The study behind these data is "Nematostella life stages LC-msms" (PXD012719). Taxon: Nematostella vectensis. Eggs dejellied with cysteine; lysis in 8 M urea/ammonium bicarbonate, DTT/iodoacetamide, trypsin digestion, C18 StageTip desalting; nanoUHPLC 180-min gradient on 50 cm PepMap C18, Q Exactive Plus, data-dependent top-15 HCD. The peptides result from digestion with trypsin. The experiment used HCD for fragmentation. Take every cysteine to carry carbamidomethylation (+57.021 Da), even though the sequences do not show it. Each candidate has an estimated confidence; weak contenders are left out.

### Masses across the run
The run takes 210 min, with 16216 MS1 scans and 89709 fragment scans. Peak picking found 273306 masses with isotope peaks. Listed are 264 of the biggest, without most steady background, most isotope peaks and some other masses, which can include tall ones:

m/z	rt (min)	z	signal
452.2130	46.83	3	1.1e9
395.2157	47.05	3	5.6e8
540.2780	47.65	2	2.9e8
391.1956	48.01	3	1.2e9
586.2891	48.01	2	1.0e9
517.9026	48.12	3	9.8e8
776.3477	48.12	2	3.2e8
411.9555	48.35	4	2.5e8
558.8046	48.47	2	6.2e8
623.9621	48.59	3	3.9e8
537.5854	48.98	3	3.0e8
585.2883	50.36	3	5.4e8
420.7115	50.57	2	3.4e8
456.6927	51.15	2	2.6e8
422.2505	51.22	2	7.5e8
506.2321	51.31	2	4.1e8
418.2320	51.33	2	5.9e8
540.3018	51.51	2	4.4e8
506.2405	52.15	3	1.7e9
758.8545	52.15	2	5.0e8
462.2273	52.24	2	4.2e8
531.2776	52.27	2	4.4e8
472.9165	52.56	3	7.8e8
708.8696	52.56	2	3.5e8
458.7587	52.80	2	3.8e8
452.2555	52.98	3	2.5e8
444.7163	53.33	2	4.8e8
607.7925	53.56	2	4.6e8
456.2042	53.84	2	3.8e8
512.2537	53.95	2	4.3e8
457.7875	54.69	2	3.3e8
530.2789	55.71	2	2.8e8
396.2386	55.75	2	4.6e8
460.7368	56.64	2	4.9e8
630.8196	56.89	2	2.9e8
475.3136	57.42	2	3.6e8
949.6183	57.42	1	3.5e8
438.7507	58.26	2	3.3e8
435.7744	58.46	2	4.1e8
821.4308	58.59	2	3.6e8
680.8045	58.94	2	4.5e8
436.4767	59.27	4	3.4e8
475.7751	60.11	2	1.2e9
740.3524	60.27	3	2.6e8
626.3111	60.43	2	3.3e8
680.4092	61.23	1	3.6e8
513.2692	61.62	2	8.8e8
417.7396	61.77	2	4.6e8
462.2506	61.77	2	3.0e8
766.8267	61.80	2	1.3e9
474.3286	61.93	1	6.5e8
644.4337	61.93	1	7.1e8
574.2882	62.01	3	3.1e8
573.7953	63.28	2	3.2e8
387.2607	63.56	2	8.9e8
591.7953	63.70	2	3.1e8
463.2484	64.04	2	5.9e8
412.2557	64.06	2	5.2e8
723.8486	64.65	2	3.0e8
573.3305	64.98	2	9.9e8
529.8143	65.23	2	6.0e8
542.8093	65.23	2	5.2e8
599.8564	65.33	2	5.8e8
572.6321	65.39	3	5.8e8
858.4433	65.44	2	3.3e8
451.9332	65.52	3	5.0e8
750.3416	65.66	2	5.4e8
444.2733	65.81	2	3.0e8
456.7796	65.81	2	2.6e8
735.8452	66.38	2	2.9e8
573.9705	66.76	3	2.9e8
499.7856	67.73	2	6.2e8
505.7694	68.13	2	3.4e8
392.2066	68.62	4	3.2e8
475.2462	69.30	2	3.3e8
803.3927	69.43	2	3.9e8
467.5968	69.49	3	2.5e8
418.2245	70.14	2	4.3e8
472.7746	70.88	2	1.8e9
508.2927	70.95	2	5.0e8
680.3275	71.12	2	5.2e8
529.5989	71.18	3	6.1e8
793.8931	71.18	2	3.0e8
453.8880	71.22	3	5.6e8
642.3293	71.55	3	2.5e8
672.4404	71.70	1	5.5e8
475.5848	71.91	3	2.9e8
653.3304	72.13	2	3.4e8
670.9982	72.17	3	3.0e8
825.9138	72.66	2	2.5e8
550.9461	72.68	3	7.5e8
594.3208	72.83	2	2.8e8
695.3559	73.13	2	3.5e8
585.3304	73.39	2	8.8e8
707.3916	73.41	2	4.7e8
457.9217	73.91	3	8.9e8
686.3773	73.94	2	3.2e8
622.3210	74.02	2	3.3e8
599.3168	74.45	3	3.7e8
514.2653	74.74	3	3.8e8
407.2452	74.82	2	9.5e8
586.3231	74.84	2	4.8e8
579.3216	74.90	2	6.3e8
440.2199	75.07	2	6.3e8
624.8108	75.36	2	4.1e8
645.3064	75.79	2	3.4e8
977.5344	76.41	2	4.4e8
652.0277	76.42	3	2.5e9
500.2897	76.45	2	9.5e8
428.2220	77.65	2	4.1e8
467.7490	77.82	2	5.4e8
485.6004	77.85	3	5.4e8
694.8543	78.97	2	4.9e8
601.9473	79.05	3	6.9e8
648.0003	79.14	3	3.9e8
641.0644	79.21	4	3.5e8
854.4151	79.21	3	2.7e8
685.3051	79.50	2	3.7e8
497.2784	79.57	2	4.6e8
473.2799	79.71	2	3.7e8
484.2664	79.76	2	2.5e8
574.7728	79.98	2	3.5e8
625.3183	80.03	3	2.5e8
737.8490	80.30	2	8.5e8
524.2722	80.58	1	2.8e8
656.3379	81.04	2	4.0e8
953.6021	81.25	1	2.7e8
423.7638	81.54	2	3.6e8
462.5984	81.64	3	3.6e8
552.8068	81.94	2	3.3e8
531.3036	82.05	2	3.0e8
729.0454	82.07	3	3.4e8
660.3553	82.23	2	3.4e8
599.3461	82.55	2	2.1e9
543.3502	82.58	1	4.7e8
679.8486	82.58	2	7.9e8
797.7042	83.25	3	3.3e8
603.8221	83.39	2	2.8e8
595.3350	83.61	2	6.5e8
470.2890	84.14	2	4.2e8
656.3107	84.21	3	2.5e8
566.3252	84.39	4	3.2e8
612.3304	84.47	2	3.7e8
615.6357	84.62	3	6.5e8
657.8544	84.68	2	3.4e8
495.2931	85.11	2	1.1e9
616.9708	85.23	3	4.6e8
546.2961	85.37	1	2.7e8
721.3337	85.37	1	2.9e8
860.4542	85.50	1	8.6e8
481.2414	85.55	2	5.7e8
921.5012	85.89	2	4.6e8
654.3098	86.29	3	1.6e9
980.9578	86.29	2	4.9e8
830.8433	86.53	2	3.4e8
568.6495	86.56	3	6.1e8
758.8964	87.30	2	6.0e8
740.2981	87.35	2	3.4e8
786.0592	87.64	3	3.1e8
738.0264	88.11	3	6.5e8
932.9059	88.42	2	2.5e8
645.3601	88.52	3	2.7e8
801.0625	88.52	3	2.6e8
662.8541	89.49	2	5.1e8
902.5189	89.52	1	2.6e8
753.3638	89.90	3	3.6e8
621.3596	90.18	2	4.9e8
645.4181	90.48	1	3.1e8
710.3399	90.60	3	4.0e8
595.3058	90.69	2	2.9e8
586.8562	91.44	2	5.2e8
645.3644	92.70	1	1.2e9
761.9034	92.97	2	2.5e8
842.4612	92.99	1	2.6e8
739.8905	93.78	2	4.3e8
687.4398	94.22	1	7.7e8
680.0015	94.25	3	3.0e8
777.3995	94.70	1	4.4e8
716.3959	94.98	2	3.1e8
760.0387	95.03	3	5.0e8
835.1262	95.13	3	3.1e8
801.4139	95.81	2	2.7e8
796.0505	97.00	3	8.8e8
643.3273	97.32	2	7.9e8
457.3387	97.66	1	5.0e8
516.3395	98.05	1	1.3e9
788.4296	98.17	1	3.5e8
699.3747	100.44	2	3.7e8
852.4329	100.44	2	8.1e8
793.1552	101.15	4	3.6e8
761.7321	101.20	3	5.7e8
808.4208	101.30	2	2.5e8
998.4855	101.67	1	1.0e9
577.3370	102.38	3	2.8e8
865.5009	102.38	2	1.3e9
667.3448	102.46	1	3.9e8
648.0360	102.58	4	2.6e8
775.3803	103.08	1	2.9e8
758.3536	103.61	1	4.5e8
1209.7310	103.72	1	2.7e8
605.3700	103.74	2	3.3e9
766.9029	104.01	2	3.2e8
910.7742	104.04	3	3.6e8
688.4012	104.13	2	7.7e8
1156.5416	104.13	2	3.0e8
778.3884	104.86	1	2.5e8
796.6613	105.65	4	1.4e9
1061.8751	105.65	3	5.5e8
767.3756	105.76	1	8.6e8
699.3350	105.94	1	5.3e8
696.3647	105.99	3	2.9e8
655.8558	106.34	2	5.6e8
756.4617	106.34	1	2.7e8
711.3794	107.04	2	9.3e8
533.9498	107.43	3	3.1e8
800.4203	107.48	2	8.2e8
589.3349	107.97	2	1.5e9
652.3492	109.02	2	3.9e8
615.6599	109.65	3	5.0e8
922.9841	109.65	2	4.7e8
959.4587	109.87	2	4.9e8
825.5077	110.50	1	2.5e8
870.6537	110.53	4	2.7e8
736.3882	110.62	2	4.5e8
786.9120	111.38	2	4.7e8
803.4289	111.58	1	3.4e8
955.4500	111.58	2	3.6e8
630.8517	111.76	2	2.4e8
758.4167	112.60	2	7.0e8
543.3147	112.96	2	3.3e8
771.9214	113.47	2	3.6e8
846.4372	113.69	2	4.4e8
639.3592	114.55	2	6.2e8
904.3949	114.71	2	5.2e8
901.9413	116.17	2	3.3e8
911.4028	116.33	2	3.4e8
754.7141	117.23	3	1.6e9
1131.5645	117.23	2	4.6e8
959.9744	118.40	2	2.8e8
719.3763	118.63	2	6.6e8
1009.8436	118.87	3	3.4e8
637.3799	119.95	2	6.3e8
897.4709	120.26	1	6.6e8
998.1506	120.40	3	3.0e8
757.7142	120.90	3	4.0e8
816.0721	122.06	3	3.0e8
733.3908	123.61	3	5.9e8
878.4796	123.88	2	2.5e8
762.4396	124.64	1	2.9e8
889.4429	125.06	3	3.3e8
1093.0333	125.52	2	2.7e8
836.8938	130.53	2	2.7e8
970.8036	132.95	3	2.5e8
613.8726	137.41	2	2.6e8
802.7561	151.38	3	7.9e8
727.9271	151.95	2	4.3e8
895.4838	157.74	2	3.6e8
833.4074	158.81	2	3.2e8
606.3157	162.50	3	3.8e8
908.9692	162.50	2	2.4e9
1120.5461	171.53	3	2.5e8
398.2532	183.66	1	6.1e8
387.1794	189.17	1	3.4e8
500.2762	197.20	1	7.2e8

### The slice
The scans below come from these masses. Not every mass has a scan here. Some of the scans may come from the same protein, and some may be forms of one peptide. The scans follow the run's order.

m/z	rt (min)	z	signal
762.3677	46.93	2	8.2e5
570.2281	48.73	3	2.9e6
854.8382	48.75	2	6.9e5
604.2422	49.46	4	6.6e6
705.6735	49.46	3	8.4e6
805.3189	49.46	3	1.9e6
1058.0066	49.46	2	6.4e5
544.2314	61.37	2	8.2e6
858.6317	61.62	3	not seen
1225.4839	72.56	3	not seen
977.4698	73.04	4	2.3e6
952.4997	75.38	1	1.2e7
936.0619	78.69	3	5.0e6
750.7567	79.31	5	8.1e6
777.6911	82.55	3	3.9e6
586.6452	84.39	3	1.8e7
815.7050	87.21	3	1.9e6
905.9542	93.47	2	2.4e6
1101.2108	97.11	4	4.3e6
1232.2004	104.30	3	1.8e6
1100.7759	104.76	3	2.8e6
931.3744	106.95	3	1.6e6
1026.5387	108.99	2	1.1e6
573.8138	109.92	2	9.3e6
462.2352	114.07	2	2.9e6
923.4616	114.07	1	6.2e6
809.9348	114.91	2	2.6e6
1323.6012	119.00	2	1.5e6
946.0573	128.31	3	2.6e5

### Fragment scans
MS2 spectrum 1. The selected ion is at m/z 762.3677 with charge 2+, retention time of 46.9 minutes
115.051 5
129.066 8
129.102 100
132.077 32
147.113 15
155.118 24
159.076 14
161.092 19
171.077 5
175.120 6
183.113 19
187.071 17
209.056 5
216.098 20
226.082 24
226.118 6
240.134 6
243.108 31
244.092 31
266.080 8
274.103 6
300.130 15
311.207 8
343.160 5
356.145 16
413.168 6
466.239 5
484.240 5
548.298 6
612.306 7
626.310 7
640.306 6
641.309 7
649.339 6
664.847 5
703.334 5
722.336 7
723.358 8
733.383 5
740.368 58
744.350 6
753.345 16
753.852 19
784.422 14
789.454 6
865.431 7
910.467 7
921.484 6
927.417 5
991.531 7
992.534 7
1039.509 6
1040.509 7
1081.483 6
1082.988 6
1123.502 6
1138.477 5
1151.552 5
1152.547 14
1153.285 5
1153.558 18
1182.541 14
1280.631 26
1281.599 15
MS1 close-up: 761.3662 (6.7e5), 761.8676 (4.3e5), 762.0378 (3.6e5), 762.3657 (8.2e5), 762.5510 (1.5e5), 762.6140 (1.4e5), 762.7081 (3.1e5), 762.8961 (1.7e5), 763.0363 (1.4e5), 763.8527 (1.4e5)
Leading candidate: NQGACAMQSTGIRK isolated at M+2 (confidence 85%)
Source protein: MAM and LDL-receptor class A domain-containing protein (NEMVEDRAFT_v1g239043, A7RL31)
Ion assignments: 147.113 (y1), 789.454 (y7), 991.531 (y9), 1151.552 (y10), 640.306 (y12++), 243.108 (b2), 300.130 (b3), 129.102 (y1-H2O), 226.082 (b2-NH3), 992.534 (y9 isotope), 1152.547 (y10 isotope), 1153.558 (y10 2nd isotope)

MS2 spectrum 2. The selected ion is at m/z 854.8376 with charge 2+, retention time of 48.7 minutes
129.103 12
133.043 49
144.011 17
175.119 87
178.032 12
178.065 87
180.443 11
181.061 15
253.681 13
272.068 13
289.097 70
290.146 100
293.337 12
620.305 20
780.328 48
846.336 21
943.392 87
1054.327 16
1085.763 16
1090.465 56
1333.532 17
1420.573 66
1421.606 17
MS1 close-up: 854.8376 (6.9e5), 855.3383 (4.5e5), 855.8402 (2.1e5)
Leading candidate: CQSNEFYCSKDDR (confidence 99%)
Source protein: MAM and LDL-receptor class A domain-containing protein (NEMVEDRAFT_v1g239043, A7RL31)
Ion assignments: 175.119 (y1), 290.146 (y2), 620.305 (y5), 780.328 (y6), 943.392 (y7), 1090.465 (y8), 1333.532 (y10), 1420.573 (y11), 289.097 (b2), 272.068 (b2-NH3), 133.043 (a1), 846.336 (parent-NH3++)

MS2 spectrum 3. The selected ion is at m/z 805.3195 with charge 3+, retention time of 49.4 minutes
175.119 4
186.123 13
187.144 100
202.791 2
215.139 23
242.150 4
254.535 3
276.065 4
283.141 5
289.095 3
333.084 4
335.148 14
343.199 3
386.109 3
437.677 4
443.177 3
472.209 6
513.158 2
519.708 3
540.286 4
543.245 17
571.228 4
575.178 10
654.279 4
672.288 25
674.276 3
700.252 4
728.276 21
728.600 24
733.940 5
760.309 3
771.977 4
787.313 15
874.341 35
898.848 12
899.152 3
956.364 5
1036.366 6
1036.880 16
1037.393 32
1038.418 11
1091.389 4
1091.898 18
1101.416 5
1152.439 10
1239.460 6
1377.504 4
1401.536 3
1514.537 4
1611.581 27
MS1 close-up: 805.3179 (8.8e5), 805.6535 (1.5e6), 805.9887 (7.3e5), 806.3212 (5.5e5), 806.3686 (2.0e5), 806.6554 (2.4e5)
Leading candidate: TLQCDGKPDCSDYSDEAHCR (confidence 99%)
Source protein: MAM and LDL-receptor class A domain-containing protein (NEMVEDRAFT_v1g239043, A7RL31)
Ion assignments: 175.119 (y1), 335.148 (y2), 472.209 (y3), 543.245 (y4), 672.288 (y5), 787.313 (y6), 874.341 (y7), 437.677 (y7++), 1152.439 (y9), 1239.460 (y10), 700.252 (y11++), 1514.537 (y12), 1611.581 (y13), 898.848 (y15++), 956.364 (y16++), 733.940 (y18+++), 215.139 (b2), 343.199 (b3), 654.279 (y5-H2O), 1091.898 (y18-NH3++), 187.144 (a2), 186.123 (int GK), 242.150 (int LQ), 276.065 (int CD), 289.095 (int QC), 333.084 (int CDG), 575.178 (int PDCSD)

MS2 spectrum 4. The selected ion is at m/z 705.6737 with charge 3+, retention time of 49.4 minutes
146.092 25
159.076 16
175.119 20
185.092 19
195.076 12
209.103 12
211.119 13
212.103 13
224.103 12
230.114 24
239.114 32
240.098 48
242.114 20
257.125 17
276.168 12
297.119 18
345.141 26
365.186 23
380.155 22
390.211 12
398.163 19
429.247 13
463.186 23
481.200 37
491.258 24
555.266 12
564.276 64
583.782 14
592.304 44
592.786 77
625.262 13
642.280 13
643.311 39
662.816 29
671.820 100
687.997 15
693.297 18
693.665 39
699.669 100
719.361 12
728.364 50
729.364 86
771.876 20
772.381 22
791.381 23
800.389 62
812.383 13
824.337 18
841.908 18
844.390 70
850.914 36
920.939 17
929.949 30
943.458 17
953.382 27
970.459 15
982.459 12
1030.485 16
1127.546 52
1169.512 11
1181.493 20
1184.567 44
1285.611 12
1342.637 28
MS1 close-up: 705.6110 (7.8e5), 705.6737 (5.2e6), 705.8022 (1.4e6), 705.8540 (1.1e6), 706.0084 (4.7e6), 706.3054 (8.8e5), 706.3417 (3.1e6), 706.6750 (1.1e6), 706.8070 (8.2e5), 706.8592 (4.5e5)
Leading candidate: QQGTTGSLGTGPSVDHTTNTR (confidence 99%)
Source protein: MAM and LDL-receptor class A domain-containing protein (NEMVEDRAFT_v1g239043, A7RL31)
Ion assignments: 175.119 (y1), 276.168 (y2), 390.211 (y3), 491.258 (y4), 592.304 (y5), 729.364 (y6), 365.186 (y6++), 844.390 (y7), 943.458 (y8), 1030.485 (y9), 1127.546 (y10), 564.276 (y10++), 1184.567 (y11), 592.786 (y11++), 1285.611 (y12), 643.311 (y12++), 1342.637 (y13), 671.820 (y13++), 728.364 (y14++), 771.876 (y15++), 800.389 (y16++), 850.914 (y17++), 929.949 (y19++), 257.125 (b2), 555.266 (y10-H2O++), 583.782 (y11-H2O++), 662.816 (y13-H2O++), 719.361 (y14-H2O++), 791.381 (y16-H2O++), 841.908 (y17-H2O++), 920.939 (y19-H2O++), 239.114 (b2-H2O), 240.098 (b2-NH3), 297.119 (b3-NH3), 398.163 (b4-NH3), 642.280 (b7-H2O), 812.383 (b9-H2O), 970.459 (b11-H2O), 699.669 (parent-H2O+++), 159.076 (int GT), 185.092 (int PS), 224.103 (int GPS-H2O), 242.114 (int GPS), 772.381 (y15++ isotope)

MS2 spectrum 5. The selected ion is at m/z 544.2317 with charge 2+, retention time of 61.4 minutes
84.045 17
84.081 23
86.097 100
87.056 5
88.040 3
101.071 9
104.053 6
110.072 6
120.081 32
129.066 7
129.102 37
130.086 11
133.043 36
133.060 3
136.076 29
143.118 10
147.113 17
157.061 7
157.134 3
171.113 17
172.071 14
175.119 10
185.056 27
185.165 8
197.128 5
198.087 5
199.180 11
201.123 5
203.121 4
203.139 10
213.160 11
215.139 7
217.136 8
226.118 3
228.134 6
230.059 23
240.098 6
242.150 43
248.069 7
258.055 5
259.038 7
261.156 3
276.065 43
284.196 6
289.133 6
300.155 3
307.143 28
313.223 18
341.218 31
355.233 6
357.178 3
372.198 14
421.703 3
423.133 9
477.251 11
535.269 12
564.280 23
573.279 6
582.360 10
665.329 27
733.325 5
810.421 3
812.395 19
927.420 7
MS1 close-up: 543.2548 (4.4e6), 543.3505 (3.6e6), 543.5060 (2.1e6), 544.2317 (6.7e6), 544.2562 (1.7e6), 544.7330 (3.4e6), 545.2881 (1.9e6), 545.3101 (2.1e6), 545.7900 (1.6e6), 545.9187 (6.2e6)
Leading candidate: CDFTSGLCK (confidence 99%)
Source protein: MAM and LDL-receptor class A domain-containing protein (NEMVEDRAFT_v1g239043, A7RL31)
Ion assignments: 147.113 (y1), 307.143 (y2), 477.251 (y4), 564.280 (y5), 665.329 (y6), 812.395 (y7), 927.420 (y8), 276.065 (b2), 423.133 (b3), 129.102 (y1-H2O), 130.086 (y1-NH3), 289.133 (y2-H2O), 258.055 (b2-H2O), 133.043 (a1), 248.069 (a2), 143.118 (int GL-CO), 171.113 (int GL), 84.081 (Imm-K-NH3), 86.097 (Imm-L/I), 88.040 (Imm-D), 120.081 (Imm-F)

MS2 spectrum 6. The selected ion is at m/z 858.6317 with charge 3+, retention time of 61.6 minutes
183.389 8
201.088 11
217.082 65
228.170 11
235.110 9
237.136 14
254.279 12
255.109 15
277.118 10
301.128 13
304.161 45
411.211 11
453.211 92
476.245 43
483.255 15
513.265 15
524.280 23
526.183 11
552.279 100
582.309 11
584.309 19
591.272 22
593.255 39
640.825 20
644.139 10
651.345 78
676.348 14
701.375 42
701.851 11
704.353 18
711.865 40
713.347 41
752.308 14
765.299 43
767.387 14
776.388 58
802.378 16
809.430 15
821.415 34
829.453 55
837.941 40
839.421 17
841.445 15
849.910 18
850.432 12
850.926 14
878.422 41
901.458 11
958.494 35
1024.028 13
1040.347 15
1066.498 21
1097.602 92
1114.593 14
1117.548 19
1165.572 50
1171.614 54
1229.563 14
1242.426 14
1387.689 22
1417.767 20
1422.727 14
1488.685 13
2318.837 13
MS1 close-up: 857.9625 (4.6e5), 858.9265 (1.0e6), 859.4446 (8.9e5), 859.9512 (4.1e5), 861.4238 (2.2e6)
Leading candidate: GSCTSSDNVCDFSDDCGDSSDER isolated at M+2 (confidence 55%)
Source protein: MAM and LDL-receptor class A domain-containing protein (NEMVEDRAFT_v1g239043, A7RL31), if the peptide is right
Ion assignments: 304.161 (y2), 593.255 (y5), 765.299 (y7), 1040.347 (y9), 1242.426 (y11)

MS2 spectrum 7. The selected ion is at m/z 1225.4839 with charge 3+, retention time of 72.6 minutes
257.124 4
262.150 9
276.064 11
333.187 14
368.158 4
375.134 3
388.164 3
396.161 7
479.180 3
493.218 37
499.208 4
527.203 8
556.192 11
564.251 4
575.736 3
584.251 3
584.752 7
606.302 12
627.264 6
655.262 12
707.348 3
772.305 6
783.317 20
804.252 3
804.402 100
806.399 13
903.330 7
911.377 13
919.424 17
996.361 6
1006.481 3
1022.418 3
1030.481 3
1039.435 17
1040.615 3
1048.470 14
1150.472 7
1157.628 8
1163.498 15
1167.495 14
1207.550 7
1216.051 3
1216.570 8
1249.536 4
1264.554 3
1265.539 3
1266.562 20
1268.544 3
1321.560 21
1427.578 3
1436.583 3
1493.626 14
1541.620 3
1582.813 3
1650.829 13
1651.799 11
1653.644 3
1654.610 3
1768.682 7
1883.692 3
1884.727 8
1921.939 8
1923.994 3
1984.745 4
Leading candidate: NSGHCVQQQQVCDFTDDCGDGTDEDPTLCASR isolated at M+2 (confidence 99%)
Source protein: MAM and LDL-receptor class A domain-containing protein (NEMVEDRAFT_v1g239043, A7RL31)
Ion assignments: 262.150 (y2), 333.187 (y3), 493.218 (y4), 606.302 (y5), 707.348 (y6), 804.402 (y7), 919.424 (y8), 1048.470 (y9), 1163.498 (y10), 1264.554 (y11), 1321.560 (y12), 1436.583 (y13), 1493.626 (y14), 1653.644 (y15), 1768.682 (y16), 1883.692 (y17), 1984.745 (y18), 396.161 (b4), 556.192 (b5), 655.262 (b6), 783.317 (b7), 911.377 (b8), 1039.435 (b9), 1167.495 (b10), 584.251 (b10++), 1266.562 (b11), 1541.620 (b13), 1022.418 (b9-NH3), 1150.472 (b10-NH3), 575.736 (b10-NH3++), 1249.536 (b11-NH3), 627.264 (a6), 257.124 (int QQ), 276.064 (int CD), 375.134 (int VCD), 388.164 (int CVQ), 584.752 (b10++ isotope)

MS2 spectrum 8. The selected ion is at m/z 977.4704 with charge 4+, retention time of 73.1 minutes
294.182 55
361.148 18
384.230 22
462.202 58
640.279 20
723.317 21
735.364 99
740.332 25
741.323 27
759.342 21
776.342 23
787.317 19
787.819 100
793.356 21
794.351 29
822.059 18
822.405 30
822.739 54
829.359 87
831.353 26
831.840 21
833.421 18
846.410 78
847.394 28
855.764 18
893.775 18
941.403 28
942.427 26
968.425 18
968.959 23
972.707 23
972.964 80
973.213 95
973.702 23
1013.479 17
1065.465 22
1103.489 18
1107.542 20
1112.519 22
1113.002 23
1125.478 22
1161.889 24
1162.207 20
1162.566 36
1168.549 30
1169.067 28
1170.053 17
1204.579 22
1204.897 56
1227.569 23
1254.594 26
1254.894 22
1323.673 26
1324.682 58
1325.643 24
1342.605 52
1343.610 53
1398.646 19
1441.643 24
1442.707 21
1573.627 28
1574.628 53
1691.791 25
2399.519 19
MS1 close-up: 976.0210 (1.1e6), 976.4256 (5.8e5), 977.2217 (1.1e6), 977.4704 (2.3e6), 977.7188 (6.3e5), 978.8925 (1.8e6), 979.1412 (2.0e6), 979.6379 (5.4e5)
Leading candidate: RSNGNQGDIAVDDVKLENCKPLDVTRPCNTDEFK isolated at M+2 (confidence 90%)
Source protein: MAM and LDL-receptor class A domain-containing protein (NEMVEDRAFT_v1g239043, A7RL31)
Ion assignments: 294.182 (y2), 741.323 (y12++), 1691.791 (y14), 846.410 (y14++), 1168.549 (y19++), 822.059 (y20+++), 829.359 (b8), 942.427 (b9), 1013.479 (b10), 1227.569 (b12), 1342.605 (b13), 1441.643 (b14), 1107.542 (b20++), 1204.579 (b32+++), 1103.489 (y18-NH3++), 640.279 (b6-NH3), 833.421 (b16-NH3++), 972.707 (parent-NH3++++), 972.964 (parent-NH3++++ isotope), 973.213 (parent-NH3++++ 2nd isotope), 1343.610 (b13 isotope)

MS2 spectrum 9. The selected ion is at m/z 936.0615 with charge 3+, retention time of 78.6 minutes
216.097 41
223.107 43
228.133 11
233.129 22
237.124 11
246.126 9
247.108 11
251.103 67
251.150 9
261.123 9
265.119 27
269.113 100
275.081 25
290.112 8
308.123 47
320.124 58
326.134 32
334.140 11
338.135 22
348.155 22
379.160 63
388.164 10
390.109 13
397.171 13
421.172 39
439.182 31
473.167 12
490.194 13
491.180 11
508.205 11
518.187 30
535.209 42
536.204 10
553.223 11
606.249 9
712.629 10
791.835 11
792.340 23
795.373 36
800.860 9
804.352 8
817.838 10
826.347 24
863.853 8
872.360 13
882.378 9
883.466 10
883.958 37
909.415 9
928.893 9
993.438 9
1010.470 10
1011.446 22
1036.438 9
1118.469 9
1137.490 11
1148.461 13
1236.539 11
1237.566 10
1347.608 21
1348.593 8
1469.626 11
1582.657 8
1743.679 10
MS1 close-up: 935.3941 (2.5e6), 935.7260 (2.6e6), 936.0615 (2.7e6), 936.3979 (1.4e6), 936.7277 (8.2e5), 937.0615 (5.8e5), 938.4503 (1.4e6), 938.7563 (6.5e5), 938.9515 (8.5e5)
Leading candidate: SN[+0.9840]QQGCRYIDNSNVGGVMCCKDDK (confidence 40%); else SNQQGCRYIDNSNVGGVMCCKDDK isolated at M+1 (confidence 5%)
Source protein: MAM and LDL-receptor class A domain-containing protein (NEMVEDRAFT_v1g239043, A7RL31), if the peptide is right
Ion assignments for the leading candidate: 1469.626 (y13), 792.340 (y14++), 1137.490 (y19-NH3++)

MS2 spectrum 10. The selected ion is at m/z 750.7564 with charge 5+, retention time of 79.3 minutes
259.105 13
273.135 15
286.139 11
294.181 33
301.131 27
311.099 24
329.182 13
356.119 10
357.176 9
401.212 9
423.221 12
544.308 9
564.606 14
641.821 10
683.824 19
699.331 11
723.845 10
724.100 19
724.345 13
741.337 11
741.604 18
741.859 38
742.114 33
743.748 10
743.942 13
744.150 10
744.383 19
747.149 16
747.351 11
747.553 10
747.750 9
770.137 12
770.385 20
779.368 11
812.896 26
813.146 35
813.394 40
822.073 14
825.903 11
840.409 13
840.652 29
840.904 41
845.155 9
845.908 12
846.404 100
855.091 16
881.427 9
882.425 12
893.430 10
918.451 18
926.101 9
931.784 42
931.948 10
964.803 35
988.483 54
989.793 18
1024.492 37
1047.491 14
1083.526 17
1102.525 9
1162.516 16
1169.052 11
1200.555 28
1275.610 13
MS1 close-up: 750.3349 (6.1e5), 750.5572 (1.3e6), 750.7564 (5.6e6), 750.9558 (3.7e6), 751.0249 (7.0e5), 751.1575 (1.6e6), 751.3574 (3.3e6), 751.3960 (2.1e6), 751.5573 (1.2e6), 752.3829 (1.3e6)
Leading candidate: SNGNQGDIAVDDVKLENCKPLDVTRPCNTDEFK isolated at M+1 (confidence 65%); else SN[+0.9840]GNQGDIAVDDVKLENCKPLDVTRPCNTDEFK (confidence 10%); else SNGN[+0.9840]QGDIAVDDVKLENCKPLDVTRPCNTDEFK (confidence 10%)
Source protein: MAM and LDL-receptor class A domain-containing protein (NEMVEDRAFT_v1g239043, A7RL31)
Ion assignments for the leading candidate: 294.181 (y2), 423.221 (y3), 683.824 (y11++), 741.337 (y12++), 846.404 (y14++), 564.606 (y14+++), 1047.491 (y17++), 779.368 (y19+++), 822.073 (y20+++), 855.091 (y21+++), 893.430 (y22+++), 931.784 (y23+++), 964.803 (y24+++), 988.483 (y25+++), 1083.526 (y28+++), 259.105 (b3), 356.119 (b4-NH3), 747.149 (parent-NH3^5), 286.139 (int GDI), 357.176 (int LEN), 747.351 (parent-NH3^5 isotope), 747.553 (parent-NH3^5 2nd isotope), 747.750 (parent-NH3^5 3rd isotope)

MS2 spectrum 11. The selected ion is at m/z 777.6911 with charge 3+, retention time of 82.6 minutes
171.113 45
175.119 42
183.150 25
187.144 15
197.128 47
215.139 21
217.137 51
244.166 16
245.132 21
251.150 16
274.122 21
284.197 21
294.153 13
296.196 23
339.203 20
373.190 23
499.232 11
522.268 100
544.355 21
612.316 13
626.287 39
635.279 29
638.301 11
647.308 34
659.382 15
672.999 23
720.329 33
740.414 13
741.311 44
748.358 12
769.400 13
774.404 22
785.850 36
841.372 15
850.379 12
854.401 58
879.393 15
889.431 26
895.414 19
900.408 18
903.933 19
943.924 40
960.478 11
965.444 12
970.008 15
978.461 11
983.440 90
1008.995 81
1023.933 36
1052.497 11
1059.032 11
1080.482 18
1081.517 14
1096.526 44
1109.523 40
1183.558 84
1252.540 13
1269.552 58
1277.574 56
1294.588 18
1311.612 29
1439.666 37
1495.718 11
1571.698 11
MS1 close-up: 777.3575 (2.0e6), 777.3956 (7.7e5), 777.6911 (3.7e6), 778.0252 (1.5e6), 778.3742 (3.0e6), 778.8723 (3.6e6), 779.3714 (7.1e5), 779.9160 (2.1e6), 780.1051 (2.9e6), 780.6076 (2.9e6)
Leading candidate: GILCSTQMGICGYDDDQIKR isolated at M+1 (confidence 99%)
Source protein: MAM and LDL-receptor class A domain-containing protein (NEMVEDRAFT_v1g239043, A7RL31)
Ion assignments: 175.119 (y1), 544.355 (y4), 659.382 (y5), 774.404 (y6), 889.431 (y7), 1052.497 (y8), 1109.523 (y9), 1269.552 (y10), 635.279 (y10++), 1439.666 (y12), 720.329 (y12++), 785.850 (y13++), 900.408 (y15++), 943.924 (y16++), 1023.933 (y17++), 1080.482 (y18++), 171.113 (b2), 284.197 (b3), 1252.540 (y10-NH3), 841.372 (y14-NH3++)

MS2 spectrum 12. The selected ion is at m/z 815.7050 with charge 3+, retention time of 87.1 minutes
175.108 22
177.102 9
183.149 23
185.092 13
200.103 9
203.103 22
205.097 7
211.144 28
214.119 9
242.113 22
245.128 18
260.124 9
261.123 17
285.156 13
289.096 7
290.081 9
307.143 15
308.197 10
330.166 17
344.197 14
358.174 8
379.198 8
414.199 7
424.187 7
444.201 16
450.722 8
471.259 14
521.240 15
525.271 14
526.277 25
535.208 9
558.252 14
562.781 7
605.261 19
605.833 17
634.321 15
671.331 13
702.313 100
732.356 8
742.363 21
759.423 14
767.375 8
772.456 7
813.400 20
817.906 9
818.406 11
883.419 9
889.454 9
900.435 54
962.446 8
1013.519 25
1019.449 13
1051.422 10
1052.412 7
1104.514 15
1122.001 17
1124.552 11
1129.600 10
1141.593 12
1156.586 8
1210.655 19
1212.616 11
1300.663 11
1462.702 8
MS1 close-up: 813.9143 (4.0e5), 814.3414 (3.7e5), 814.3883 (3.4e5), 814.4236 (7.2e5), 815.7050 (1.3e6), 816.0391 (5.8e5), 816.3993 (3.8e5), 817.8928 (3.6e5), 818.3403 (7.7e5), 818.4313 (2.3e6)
Leading candidate: TTGFDCQTASYAQLSAAINHCK isolated at M+1 (confidence 98%)
Source protein: MAM and LDL-receptor class A domain-containing protein (NEMVEDRAFT_v1g239043, A7RL31)
Ion assignments: 307.143 (y2), 444.201 (y3), 558.252 (y4), 671.331 (y5), 742.363 (y6), 813.400 (y7), 900.435 (y8), 450.722 (y8++), 1013.519 (y9), 1141.593 (y10), 1212.616 (y11), 1462.702 (y13), 767.375 (y14++), 817.906 (y15++), 1019.449 (y18++), 203.103 (b2), 260.124 (b3), 883.419 (y8-NH3), 1124.552 (y10-NH3), 562.781 (y10-NH3++), 185.092 (b2-H2O), 242.113 (b3-H2O), 1051.422 (b10-H2O), 1052.412 (b10-NH3), 175.108 (a2), 818.406 (y15++ isotope)

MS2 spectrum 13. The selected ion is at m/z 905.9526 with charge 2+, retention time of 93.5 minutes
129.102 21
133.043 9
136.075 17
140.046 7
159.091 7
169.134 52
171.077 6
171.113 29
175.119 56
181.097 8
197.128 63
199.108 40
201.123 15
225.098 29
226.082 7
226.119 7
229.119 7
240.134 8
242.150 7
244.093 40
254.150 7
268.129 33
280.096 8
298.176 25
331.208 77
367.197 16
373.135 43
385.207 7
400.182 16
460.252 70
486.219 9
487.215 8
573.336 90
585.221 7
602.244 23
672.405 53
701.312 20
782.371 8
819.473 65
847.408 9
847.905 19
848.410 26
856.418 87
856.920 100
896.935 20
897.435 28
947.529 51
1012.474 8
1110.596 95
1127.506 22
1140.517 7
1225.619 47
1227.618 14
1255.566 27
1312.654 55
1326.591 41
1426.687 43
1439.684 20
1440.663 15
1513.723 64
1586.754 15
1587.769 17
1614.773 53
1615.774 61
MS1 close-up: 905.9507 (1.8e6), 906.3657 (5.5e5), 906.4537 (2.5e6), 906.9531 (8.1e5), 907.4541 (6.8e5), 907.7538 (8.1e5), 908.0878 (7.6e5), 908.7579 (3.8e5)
Leading candidate: VPTSNSDYQFVIEGVR (confidence 99%)
Source protein: MAM and LDL-receptor class A domain-containing protein (NEMVEDRAFT_v1g239043, A7RL31)
Ion assignments: 175.119 (y1), 331.208 (y3), 460.252 (y4), 573.336 (y5), 672.405 (y6), 819.473 (y7), 947.529 (y8), 1110.596 (y9), 1225.619 (y10), 1312.654 (y11), 1426.687 (y12), 1513.723 (y13), 1614.773 (y14), 856.418 (y15++), 197.128 (b2), 298.176 (b3), 385.207 (b4), 701.312 (b7), 847.408 (y15-H2O++), 847.905 (y15-NH3++), 367.197 (b4-H2O), 169.134 (a2), 897.435 (parent-NH3++), 171.113 (int PT-CO), 181.097 (int PT-H2O), 199.108 (int PT), 400.182 (int PTSN), 487.215 (int PTSNS), 602.244 (int PTSNSD), 136.075 (Imm-Y), 848.410 (y15-NH3++ isotope), 856.920 (y15++ isotope), 1615.774 (y14 isotope)

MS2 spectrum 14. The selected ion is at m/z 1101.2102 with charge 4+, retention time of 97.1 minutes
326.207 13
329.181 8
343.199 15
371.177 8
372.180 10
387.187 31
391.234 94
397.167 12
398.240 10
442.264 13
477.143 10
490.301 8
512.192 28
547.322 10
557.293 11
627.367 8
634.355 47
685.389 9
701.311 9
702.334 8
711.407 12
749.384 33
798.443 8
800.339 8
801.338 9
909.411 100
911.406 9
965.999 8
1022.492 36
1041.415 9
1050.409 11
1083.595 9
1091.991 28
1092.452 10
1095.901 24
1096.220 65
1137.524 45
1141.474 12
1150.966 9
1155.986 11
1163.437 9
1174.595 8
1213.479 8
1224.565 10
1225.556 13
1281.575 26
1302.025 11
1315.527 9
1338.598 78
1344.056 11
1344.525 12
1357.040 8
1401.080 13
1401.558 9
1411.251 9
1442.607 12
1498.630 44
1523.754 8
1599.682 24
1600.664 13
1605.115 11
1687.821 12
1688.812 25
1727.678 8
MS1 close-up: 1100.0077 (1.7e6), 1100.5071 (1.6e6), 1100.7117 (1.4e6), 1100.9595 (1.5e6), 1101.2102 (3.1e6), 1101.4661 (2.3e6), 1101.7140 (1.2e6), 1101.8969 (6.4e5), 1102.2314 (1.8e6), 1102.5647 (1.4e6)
Leading candidate: AVTGLDYGCDQYHKDCSEPLCCGLTCGGSDICDSGVFPK isolated at M+3 (confidence 80%); else AVTGLDYGCDQ[+0.9840]YHKDCSEPLCCGLTCGGSDICDSGVFPK isolated at M+2 (confidence 15%)
Source protein: MAM and LDL-receptor class A domain-containing protein (NEMVEDRAFT_v1g239043, A7RL31)
Ion assignments for the leading candidate: 391.234 (y3), 490.301 (y4), 547.322 (y5), 634.355 (y6), 749.384 (y7), 909.411 (y8), 1022.492 (y9), 1137.524 (y10), 1224.565 (y11), 1281.575 (y12), 1338.598 (y13), 1498.630 (y14), 1599.682 (y15), 800.339 (y15++), 329.181 (b4), 442.264 (b5), 557.293 (b6), 1050.409 (b18++), 1315.527 (b22++), 1141.474 (y21-H2O++), 702.334 (b7-H2O), 1041.415 (b18-H2O++), 1442.607 (b25-NH3++), 371.177 (int PLC), 387.187 (int TGLD), 701.311 (int PLCCGL)

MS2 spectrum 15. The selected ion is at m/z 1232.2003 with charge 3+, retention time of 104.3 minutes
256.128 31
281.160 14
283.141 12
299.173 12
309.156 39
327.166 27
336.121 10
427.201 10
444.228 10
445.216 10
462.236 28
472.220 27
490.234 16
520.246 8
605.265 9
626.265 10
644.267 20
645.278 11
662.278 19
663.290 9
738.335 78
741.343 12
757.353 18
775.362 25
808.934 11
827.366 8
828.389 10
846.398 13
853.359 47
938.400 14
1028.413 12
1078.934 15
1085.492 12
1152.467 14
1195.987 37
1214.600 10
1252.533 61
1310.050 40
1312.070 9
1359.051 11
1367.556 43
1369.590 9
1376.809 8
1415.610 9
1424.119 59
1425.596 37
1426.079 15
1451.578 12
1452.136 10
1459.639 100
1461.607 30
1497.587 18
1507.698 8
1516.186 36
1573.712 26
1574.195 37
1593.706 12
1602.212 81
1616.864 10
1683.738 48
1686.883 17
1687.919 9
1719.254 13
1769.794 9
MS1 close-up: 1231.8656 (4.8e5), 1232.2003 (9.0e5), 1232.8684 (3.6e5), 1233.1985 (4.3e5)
Leading candidate: GPTAYGDIALDDISFTGCNARPGTCNDDQFQCR isolated at M+2 (confidence 99%)
Source protein: MAM and LDL-receptor class A domain-containing protein (NEMVEDRAFT_v1g239043, A7RL31)
Ion assignments: 738.335 (y5), 853.359 (y6), 1497.587 (y12), 1028.413 (y17++), 1078.934 (y18++), 1152.467 (y19++), 1195.987 (y20++), 1252.533 (y21++), 1310.050 (y22++), 1367.556 (y23++), 1424.119 (y24++), 1459.639 (y25++), 1516.186 (y26++), 1602.212 (y28++), 1683.738 (y29++), 1719.254 (y30++), 256.128 (b3), 327.166 (b4), 490.234 (b5), 662.278 (b7), 775.362 (b8), 846.398 (b9), 1359.051 (y23-NH3++), 1415.610 (y24-NH3++), 309.156 (b4-H2O), 472.220 (b5-H2O), 644.267 (b7-H2O), 757.353 (b8-H2O), 828.389 (b9-H2O), 299.173 (a4), 462.236 (a5), 336.121 (int YGD)

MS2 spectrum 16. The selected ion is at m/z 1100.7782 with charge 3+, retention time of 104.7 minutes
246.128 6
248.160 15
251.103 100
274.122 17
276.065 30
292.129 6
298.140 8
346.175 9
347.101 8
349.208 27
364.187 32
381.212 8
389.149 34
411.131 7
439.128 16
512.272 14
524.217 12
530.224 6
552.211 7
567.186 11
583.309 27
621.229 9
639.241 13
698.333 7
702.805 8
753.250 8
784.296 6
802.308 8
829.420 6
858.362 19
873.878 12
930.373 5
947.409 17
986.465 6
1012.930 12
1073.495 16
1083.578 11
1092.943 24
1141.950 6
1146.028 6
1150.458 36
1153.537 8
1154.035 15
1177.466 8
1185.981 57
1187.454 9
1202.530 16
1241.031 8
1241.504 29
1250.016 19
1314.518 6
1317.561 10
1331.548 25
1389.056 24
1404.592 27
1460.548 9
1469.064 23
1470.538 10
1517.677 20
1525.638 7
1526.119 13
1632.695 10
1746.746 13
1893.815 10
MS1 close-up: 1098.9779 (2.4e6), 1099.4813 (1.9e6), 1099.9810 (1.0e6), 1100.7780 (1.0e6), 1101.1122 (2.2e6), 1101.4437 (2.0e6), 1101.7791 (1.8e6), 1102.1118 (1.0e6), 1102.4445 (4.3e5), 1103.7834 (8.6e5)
Leading candidate: SYLCDYQADCMFNDLSDESKCDAYTTK (confidence 99%)
Source protein: MAM and LDL-receptor class A domain-containing protein (NEMVEDRAFT_v1g239043, A7RL31)
Ion assignments: 248.160 (y2), 349.208 (y3), 512.272 (y4), 583.309 (y5), 698.333 (y6), 858.362 (y7), 986.465 (y8), 1073.495 (y9), 1202.530 (y10), 1317.561 (y11), 1404.592 (y12), 702.805 (y12++), 1517.677 (y13), 1632.695 (y14), 1746.746 (y15), 873.878 (y15++), 1893.815 (y16), 947.409 (y16++), 1012.930 (y17++), 1092.943 (y18++), 1150.458 (y19++), 1185.981 (y20++), 1250.016 (y21++), 1331.548 (y22++), 1389.056 (y23++), 1469.064 (y24++), 251.103 (b2), 364.187 (b3), 524.217 (b4), 639.241 (b5), 802.308 (b6), 930.373 (b7), 1141.950 (y19-NH3++), 1177.466 (y20-NH3++), 1241.504 (y21-NH3++), 1460.548 (y24-NH3++), 346.175 (b3-H2O), 621.229 (b5-H2O), 784.296 (b6-H2O), 246.128 (int LC-CO), 274.122 (int LC), 276.065 (int CD), 292.129 (int YQ), 347.101 (int ADC), 389.149 (int LCD), 439.128 (int CDY), 552.211 (int YLCD), 567.186 (int CDYQ)

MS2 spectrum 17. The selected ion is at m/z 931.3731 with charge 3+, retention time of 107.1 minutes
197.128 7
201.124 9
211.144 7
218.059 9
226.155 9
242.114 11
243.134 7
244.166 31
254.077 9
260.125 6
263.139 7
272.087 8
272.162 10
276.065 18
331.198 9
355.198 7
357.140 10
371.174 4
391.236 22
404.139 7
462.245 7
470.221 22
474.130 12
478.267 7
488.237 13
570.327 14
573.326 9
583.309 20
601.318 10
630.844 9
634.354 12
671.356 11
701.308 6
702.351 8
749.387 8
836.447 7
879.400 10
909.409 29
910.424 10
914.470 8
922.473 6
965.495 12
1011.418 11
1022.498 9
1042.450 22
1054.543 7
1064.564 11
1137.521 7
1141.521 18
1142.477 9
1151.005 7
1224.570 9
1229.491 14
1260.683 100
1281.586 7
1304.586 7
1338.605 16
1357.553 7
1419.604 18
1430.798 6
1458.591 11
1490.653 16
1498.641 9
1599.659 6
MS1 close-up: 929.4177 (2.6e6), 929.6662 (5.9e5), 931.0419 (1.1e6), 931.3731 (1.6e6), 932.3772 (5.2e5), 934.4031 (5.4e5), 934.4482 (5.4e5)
Leading candidate: DCSEPLCCGLTCGGSDICDSGVFPK isolated at M+1 (confidence 99%)
Source protein: MAM and LDL-receptor class A domain-containing protein (NEMVEDRAFT_v1g239043, A7RL31)
Ion assignments: 244.166 (y2), 391.236 (y3), 634.354 (y6), 749.387 (y7), 909.409 (y8), 1022.498 (y9), 1137.521 (y10), 1224.570 (y11), 1281.586 (y12), 1338.605 (y13), 1498.641 (y14), 1599.659 (y15), 276.065 (b2), 226.155 (y2-H2O), 474.130 (b4-H2O), 272.162 (int GLT), 371.174 (int PLC), 701.308 (int PLCCGL)

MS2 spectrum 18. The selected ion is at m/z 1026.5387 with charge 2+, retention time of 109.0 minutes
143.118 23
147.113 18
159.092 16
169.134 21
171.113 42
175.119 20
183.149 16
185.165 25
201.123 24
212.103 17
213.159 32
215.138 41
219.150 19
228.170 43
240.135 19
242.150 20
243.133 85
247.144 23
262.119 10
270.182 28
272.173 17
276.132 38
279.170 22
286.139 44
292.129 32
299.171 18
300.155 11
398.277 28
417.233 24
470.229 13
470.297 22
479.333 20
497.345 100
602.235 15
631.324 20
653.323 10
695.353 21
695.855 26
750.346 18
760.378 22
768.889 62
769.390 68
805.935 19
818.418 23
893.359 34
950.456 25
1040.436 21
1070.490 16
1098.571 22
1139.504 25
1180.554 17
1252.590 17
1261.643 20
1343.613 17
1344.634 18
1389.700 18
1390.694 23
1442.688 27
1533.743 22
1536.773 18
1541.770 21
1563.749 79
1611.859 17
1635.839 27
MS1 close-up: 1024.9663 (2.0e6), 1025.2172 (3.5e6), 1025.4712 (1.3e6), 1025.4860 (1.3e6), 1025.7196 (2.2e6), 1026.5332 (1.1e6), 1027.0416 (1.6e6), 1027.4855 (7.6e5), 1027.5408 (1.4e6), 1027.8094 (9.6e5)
Leading candidate: AVVKVPTSNSDYQFVIEGV (confidence 99%)
Source protein: MAM and LDL-receptor class A domain-containing protein (NEMVEDRAFT_v1g239043, A7RL31)
Ion assignments: 417.233 (y4), 171.113 (b2), 270.182 (b3), 398.277 (b4), 497.345 (b5), 1098.571 (b11), 1261.643 (b12), 631.324 (b12++), 1389.700 (b13), 695.353 (b13++), 1536.773 (b14), 768.889 (b14++), 1635.839 (b15), 818.418 (b15++), 286.139 (y3-H2O), 1252.590 (y11-H2O), 479.333 (b5-H2O), 760.378 (b14-NH3++), 143.118 (a2), 300.155 (int IEG), 695.855 (b13++ isotope), 769.390 (b14++ isotope), 1390.694 (b13 isotope)

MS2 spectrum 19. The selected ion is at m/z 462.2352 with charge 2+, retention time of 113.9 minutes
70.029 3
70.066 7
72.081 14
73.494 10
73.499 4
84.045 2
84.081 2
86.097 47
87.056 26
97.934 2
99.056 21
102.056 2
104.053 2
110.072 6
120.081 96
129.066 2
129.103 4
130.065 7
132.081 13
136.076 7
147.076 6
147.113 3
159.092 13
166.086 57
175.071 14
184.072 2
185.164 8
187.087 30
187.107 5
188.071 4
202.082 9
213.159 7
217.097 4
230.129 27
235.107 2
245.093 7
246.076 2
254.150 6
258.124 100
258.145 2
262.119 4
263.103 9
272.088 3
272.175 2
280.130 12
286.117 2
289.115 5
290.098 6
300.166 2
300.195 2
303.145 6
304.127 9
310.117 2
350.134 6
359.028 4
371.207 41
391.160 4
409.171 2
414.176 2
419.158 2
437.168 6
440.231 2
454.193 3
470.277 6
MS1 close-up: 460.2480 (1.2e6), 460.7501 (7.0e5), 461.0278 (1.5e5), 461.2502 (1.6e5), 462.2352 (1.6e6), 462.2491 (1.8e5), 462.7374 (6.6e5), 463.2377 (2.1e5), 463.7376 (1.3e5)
Leading candidate: AWLVSSNF (confidence 95%)
Source protein: MAM and LDL-receptor class A domain-containing protein (NEMVEDRAFT_v1g239043, A7RL31)
Ion assignments: 166.086 (y1), 280.130 (y2), 454.193 (y4), 258.124 (b2), 371.207 (b3), 470.277 (b4), 262.119 (y2-H2O), 263.103 (y2-NH3), 350.134 (y3-NH3), 437.168 (y4-NH3), 230.129 (a2), 147.076 (int SS-CO), 175.071 (int SS), 184.072 (int SN-H2O), 185.164 (int LV-CO), 187.107 (int VS), 202.082 (int SN), 213.159 (int LV), 289.115 (int SSN), 72.081 (Imm-V), 86.097 (Imm-L/I), 87.056 (Imm-N), 120.081 (Imm-F), 159.092 (Imm-W)

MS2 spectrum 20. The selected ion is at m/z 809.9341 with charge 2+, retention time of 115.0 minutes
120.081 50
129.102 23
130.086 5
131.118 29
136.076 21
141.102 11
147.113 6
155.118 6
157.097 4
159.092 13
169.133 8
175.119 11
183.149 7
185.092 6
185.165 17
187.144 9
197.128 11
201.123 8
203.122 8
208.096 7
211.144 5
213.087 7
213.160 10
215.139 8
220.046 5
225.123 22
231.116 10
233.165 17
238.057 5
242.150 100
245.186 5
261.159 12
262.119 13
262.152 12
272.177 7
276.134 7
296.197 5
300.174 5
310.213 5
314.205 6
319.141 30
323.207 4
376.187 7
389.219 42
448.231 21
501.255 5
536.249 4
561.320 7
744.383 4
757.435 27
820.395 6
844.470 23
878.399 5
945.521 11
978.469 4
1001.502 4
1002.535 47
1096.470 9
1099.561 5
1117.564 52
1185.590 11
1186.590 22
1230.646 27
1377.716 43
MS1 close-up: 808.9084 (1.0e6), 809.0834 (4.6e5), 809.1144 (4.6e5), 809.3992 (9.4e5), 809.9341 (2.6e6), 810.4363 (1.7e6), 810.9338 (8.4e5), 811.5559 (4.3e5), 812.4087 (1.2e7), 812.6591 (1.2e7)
Leading candidate: LQFLDGTSPVIWSR (confidence 99%)
Source protein: MAM and LDL-receptor class A domain-containing protein (NEMVEDRAFT_v1g239043, A7RL31)
Ion assignments: 175.119 (y1), 262.152 (y2), 448.231 (y3), 561.320 (y4), 757.435 (y6), 844.470 (y7), 945.521 (y8), 1002.535 (y9), 1117.564 (y10), 1230.646 (y11), 1377.716 (y12), 242.150 (b2), 389.219 (b3), 1099.561 (y10-H2O), 744.383 (y13-H2O++), 225.123 (b2-NH3), 157.097 (int SP-CO), 169.133 (int PV-CO), 185.092 (int SP), 185.165 (int VI-CO), 197.128 (int PV), 213.160 (int VI), 233.165 (int FL-CO), 261.159 (int FL), 276.134 (int QF), 310.213 (int PVI), 376.187 (int FLD), 120.081 (Imm-F), 159.092 (Imm-W)

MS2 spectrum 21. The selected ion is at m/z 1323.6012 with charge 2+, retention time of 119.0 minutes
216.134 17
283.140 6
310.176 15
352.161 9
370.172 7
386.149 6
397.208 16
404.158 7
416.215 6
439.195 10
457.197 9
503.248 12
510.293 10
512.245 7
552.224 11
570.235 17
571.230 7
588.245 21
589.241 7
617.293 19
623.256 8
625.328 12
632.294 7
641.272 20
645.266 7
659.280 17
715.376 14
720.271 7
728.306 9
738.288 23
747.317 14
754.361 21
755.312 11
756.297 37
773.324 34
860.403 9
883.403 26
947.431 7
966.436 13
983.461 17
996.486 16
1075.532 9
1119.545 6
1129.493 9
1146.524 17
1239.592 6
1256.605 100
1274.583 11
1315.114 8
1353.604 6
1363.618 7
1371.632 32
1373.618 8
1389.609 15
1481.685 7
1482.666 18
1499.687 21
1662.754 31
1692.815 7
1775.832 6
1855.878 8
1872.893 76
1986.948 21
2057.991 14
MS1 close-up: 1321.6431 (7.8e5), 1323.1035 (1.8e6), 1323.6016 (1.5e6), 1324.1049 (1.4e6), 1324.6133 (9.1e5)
Leading candidate: AGGPSSMANPLYQDPYLEEDLSKY isolated at M+1 (confidence 99%)
Source protein: MAM and LDL-receptor class A domain-containing protein (NEMVEDRAFT_v1g239043, A7RL31)
Ion assignments: 310.176 (y2), 397.208 (y3), 510.293 (y4), 754.361 (y6), 883.403 (y7), 996.486 (y8), 1256.605 (y10), 1371.632 (y11), 1499.687 (y12), 1662.754 (y13), 1775.832 (y14), 1872.893 (y15), 1986.948 (y16), 283.140 (b4), 370.172 (b5), 588.245 (b7), 659.280 (b8), 773.324 (b9), 983.461 (b11), 1146.524 (b12), 1274.583 (b13), 1389.609 (b14), 1481.685 (y12-H2O), 1482.666 (y12-NH3), 1855.878 (y15-NH3), 352.161 (b5-H2O), 439.195 (b6-H2O), 570.235 (b7-H2O), 641.272 (b8-H2O), 755.312 (b9-H2O), 756.297 (b9-NH3), 966.436 (b11-NH3), 1129.493 (b12-NH3), 216.134 (int SK), 404.158 (int SMAN), 503.248 (int PYLE), 617.293 (int PLYQD), 632.294 (int PYLEE), 747.317 (int PYLEED)

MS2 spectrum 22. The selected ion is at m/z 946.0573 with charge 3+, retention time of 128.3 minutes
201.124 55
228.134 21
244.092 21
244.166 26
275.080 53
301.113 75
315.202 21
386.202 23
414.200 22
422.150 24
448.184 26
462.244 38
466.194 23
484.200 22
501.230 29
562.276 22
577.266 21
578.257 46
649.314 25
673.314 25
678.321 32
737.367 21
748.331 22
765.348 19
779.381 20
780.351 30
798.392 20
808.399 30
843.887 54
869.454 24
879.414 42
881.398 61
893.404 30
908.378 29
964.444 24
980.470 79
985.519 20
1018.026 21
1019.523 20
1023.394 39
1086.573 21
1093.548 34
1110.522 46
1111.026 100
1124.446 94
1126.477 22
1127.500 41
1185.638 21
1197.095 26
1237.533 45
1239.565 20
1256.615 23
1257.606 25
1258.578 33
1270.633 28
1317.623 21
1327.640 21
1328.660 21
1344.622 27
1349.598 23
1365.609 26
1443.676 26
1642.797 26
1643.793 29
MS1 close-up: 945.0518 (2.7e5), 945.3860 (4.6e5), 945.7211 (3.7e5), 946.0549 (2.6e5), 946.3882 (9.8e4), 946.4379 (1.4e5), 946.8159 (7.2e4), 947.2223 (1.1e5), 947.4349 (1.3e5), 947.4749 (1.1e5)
Leading candidate: CNFETDLCNWQQLTDDDTDWTR isolated at M+3 (confidence 85%)
Source protein: MAM and LDL-receptor class A domain-containing protein (NEMVEDRAFT_v1g239043, A7RL31)
Ion assignments: 462.244 (y3), 577.266 (y4), 678.321 (y5), 908.378 (y7), 1023.394 (y8), 1124.446 (y9), 1237.533 (y10), 1365.609 (y11), 275.080 (b2), 422.150 (b3)

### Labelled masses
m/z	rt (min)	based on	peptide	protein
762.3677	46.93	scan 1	NQGACAMQSTGIRK isolated at M+2	MAM and LDL-receptor class A domain-containing protein (A7RL31)
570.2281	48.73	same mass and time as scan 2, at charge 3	CQSNEFYCSKDDR	MAM and LDL-receptor class A domain-containing protein (A7RL31)
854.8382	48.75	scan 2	CQSNEFYCSKDDR	MAM and LDL-receptor class A domain-containing protein (A7RL31)
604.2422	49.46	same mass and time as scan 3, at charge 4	TLQCDGKPDCSDYSDEAHCR	MAM and LDL-receptor class A domain-containing protein (A7RL31)
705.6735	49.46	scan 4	QQGTTGSLGTGPSVDHTTNTR	MAM and LDL-receptor class A domain-containing protein (A7RL31)
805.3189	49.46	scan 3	TLQCDGKPDCSDYSDEAHCR	MAM and LDL-receptor class A domain-containing protein (A7RL31)
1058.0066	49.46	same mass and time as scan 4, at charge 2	QQGTTGSLGTGPSVDHTTNTR	MAM and LDL-receptor class A domain-containing protein (A7RL31)
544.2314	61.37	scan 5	CDFTSGLCK	MAM and LDL-receptor class A domain-containing protein (A7RL31)
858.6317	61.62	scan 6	GSCTSSDNVCDFSDDCGDSSDER isolated at M+2 (uncertain)	MAM and LDL-receptor class A domain-containing protein (A7RL31), if the peptide is right
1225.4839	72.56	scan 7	NSGHCVQQQQVCDFTDDCGDGTDEDPTLCASR isolated at M+2	MAM and LDL-receptor class A domain-containing protein (A7RL31)
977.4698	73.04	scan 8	RSNGNQGDIAVDDVKLENCKPLDVTRPCNTDEFK isolated at M+2	MAM and LDL-receptor class A domain-containing protein (A7RL31)
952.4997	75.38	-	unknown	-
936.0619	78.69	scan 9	SN[+0.9840]QQGCRYIDNSNVGGVMCCKDDK (only a guess)	MAM and LDL-receptor class A domain-containing protein (A7RL31), if the peptide is right
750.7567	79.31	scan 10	SNGNQGDIAVDDVKLENCKPLDVTRPCNTDEFK isolated at M+1 (uncertain)	MAM and LDL-receptor class A domain-containing protein (A7RL31)
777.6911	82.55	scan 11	GILCSTQMGICGYDDDQIKR isolated at M+1	MAM and LDL-receptor class A domain-containing protein (A7RL31)
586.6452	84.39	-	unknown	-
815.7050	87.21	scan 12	TTGFDCQTASYAQLSAAINHCK isolated at M+1	MAM and LDL-receptor class A domain-containing protein (A7RL31)
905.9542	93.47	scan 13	VPTSNSDYQFVIEGVR	MAM and LDL-receptor class A domain-containing protein (A7RL31)
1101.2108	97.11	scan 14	AVTGLDYGCDQYHKDCSEPLCCGLTCGGSDICDSGVFPK isolated at M+3 (uncertain)	MAM and LDL-receptor class A domain-containing protein (A7RL31)
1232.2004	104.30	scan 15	GPTAYGDIALDDISFTGCNARPGTCNDDQFQCR isolated at M+2	MAM and LDL-receptor class A domain-containing protein (A7RL31)
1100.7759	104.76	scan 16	SYLCDYQADCMFNDLSDESKCDAYTTK	MAM and LDL-receptor class A domain-containing protein (A7RL31)
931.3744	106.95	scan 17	DCSEPLCCGLTCGGSDICDSGVFPK isolated at M+1	MAM and LDL-receptor class A domain-containing protein (A7RL31)
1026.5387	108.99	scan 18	AVVKVPTSNSDYQFVIEGV	MAM and LDL-receptor class A domain-containing protein (A7RL31)
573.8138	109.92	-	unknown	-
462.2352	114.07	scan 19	AWLVSSNF	MAM and LDL-receptor class A domain-containing protein (A7RL31)
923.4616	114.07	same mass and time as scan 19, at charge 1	AWLVSSNF	MAM and LDL-receptor class A domain-containing protein (A7RL31)
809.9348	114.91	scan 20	LQFLDGTSPVIWSR	MAM and LDL-receptor class A domain-containing protein (A7RL31)
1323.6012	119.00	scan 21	AGGPSSMANPLYQDPYLEEDLSKY isolated at M+1	MAM and LDL-receptor class A domain-containing protein (A7RL31)
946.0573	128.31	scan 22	CNFETDLCNWQQLTDDDTDWTR isolated at M+3	MAM and LDL-receptor class A domain-containing protein (A7RL31)

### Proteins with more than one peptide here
- Scans 1, 2, 3, 4, 5, 7, 8, 10, 11, 12, 13, 14, 15, 16, 17, 18, 19, 20, 21 and 22: 20 peptides of MAM and LDL-receptor class A domain-containing protein (NEMVEDRAFT_v1g239043, A7RL31). These scans cover residues 1760-1780, 2158-2179, 2582-2590, 2641-2648, 2911-2924, 2953-2986, 2996-3022, 3145-3164, 3423-3454, 3632-3644, 4349-4370, 4382-4420, 4611-4643, 4692-4711, 4720-4733, 4771-4790 and 4991-5014 of its 5014 residues. Scans 6 and 9 may belong here too.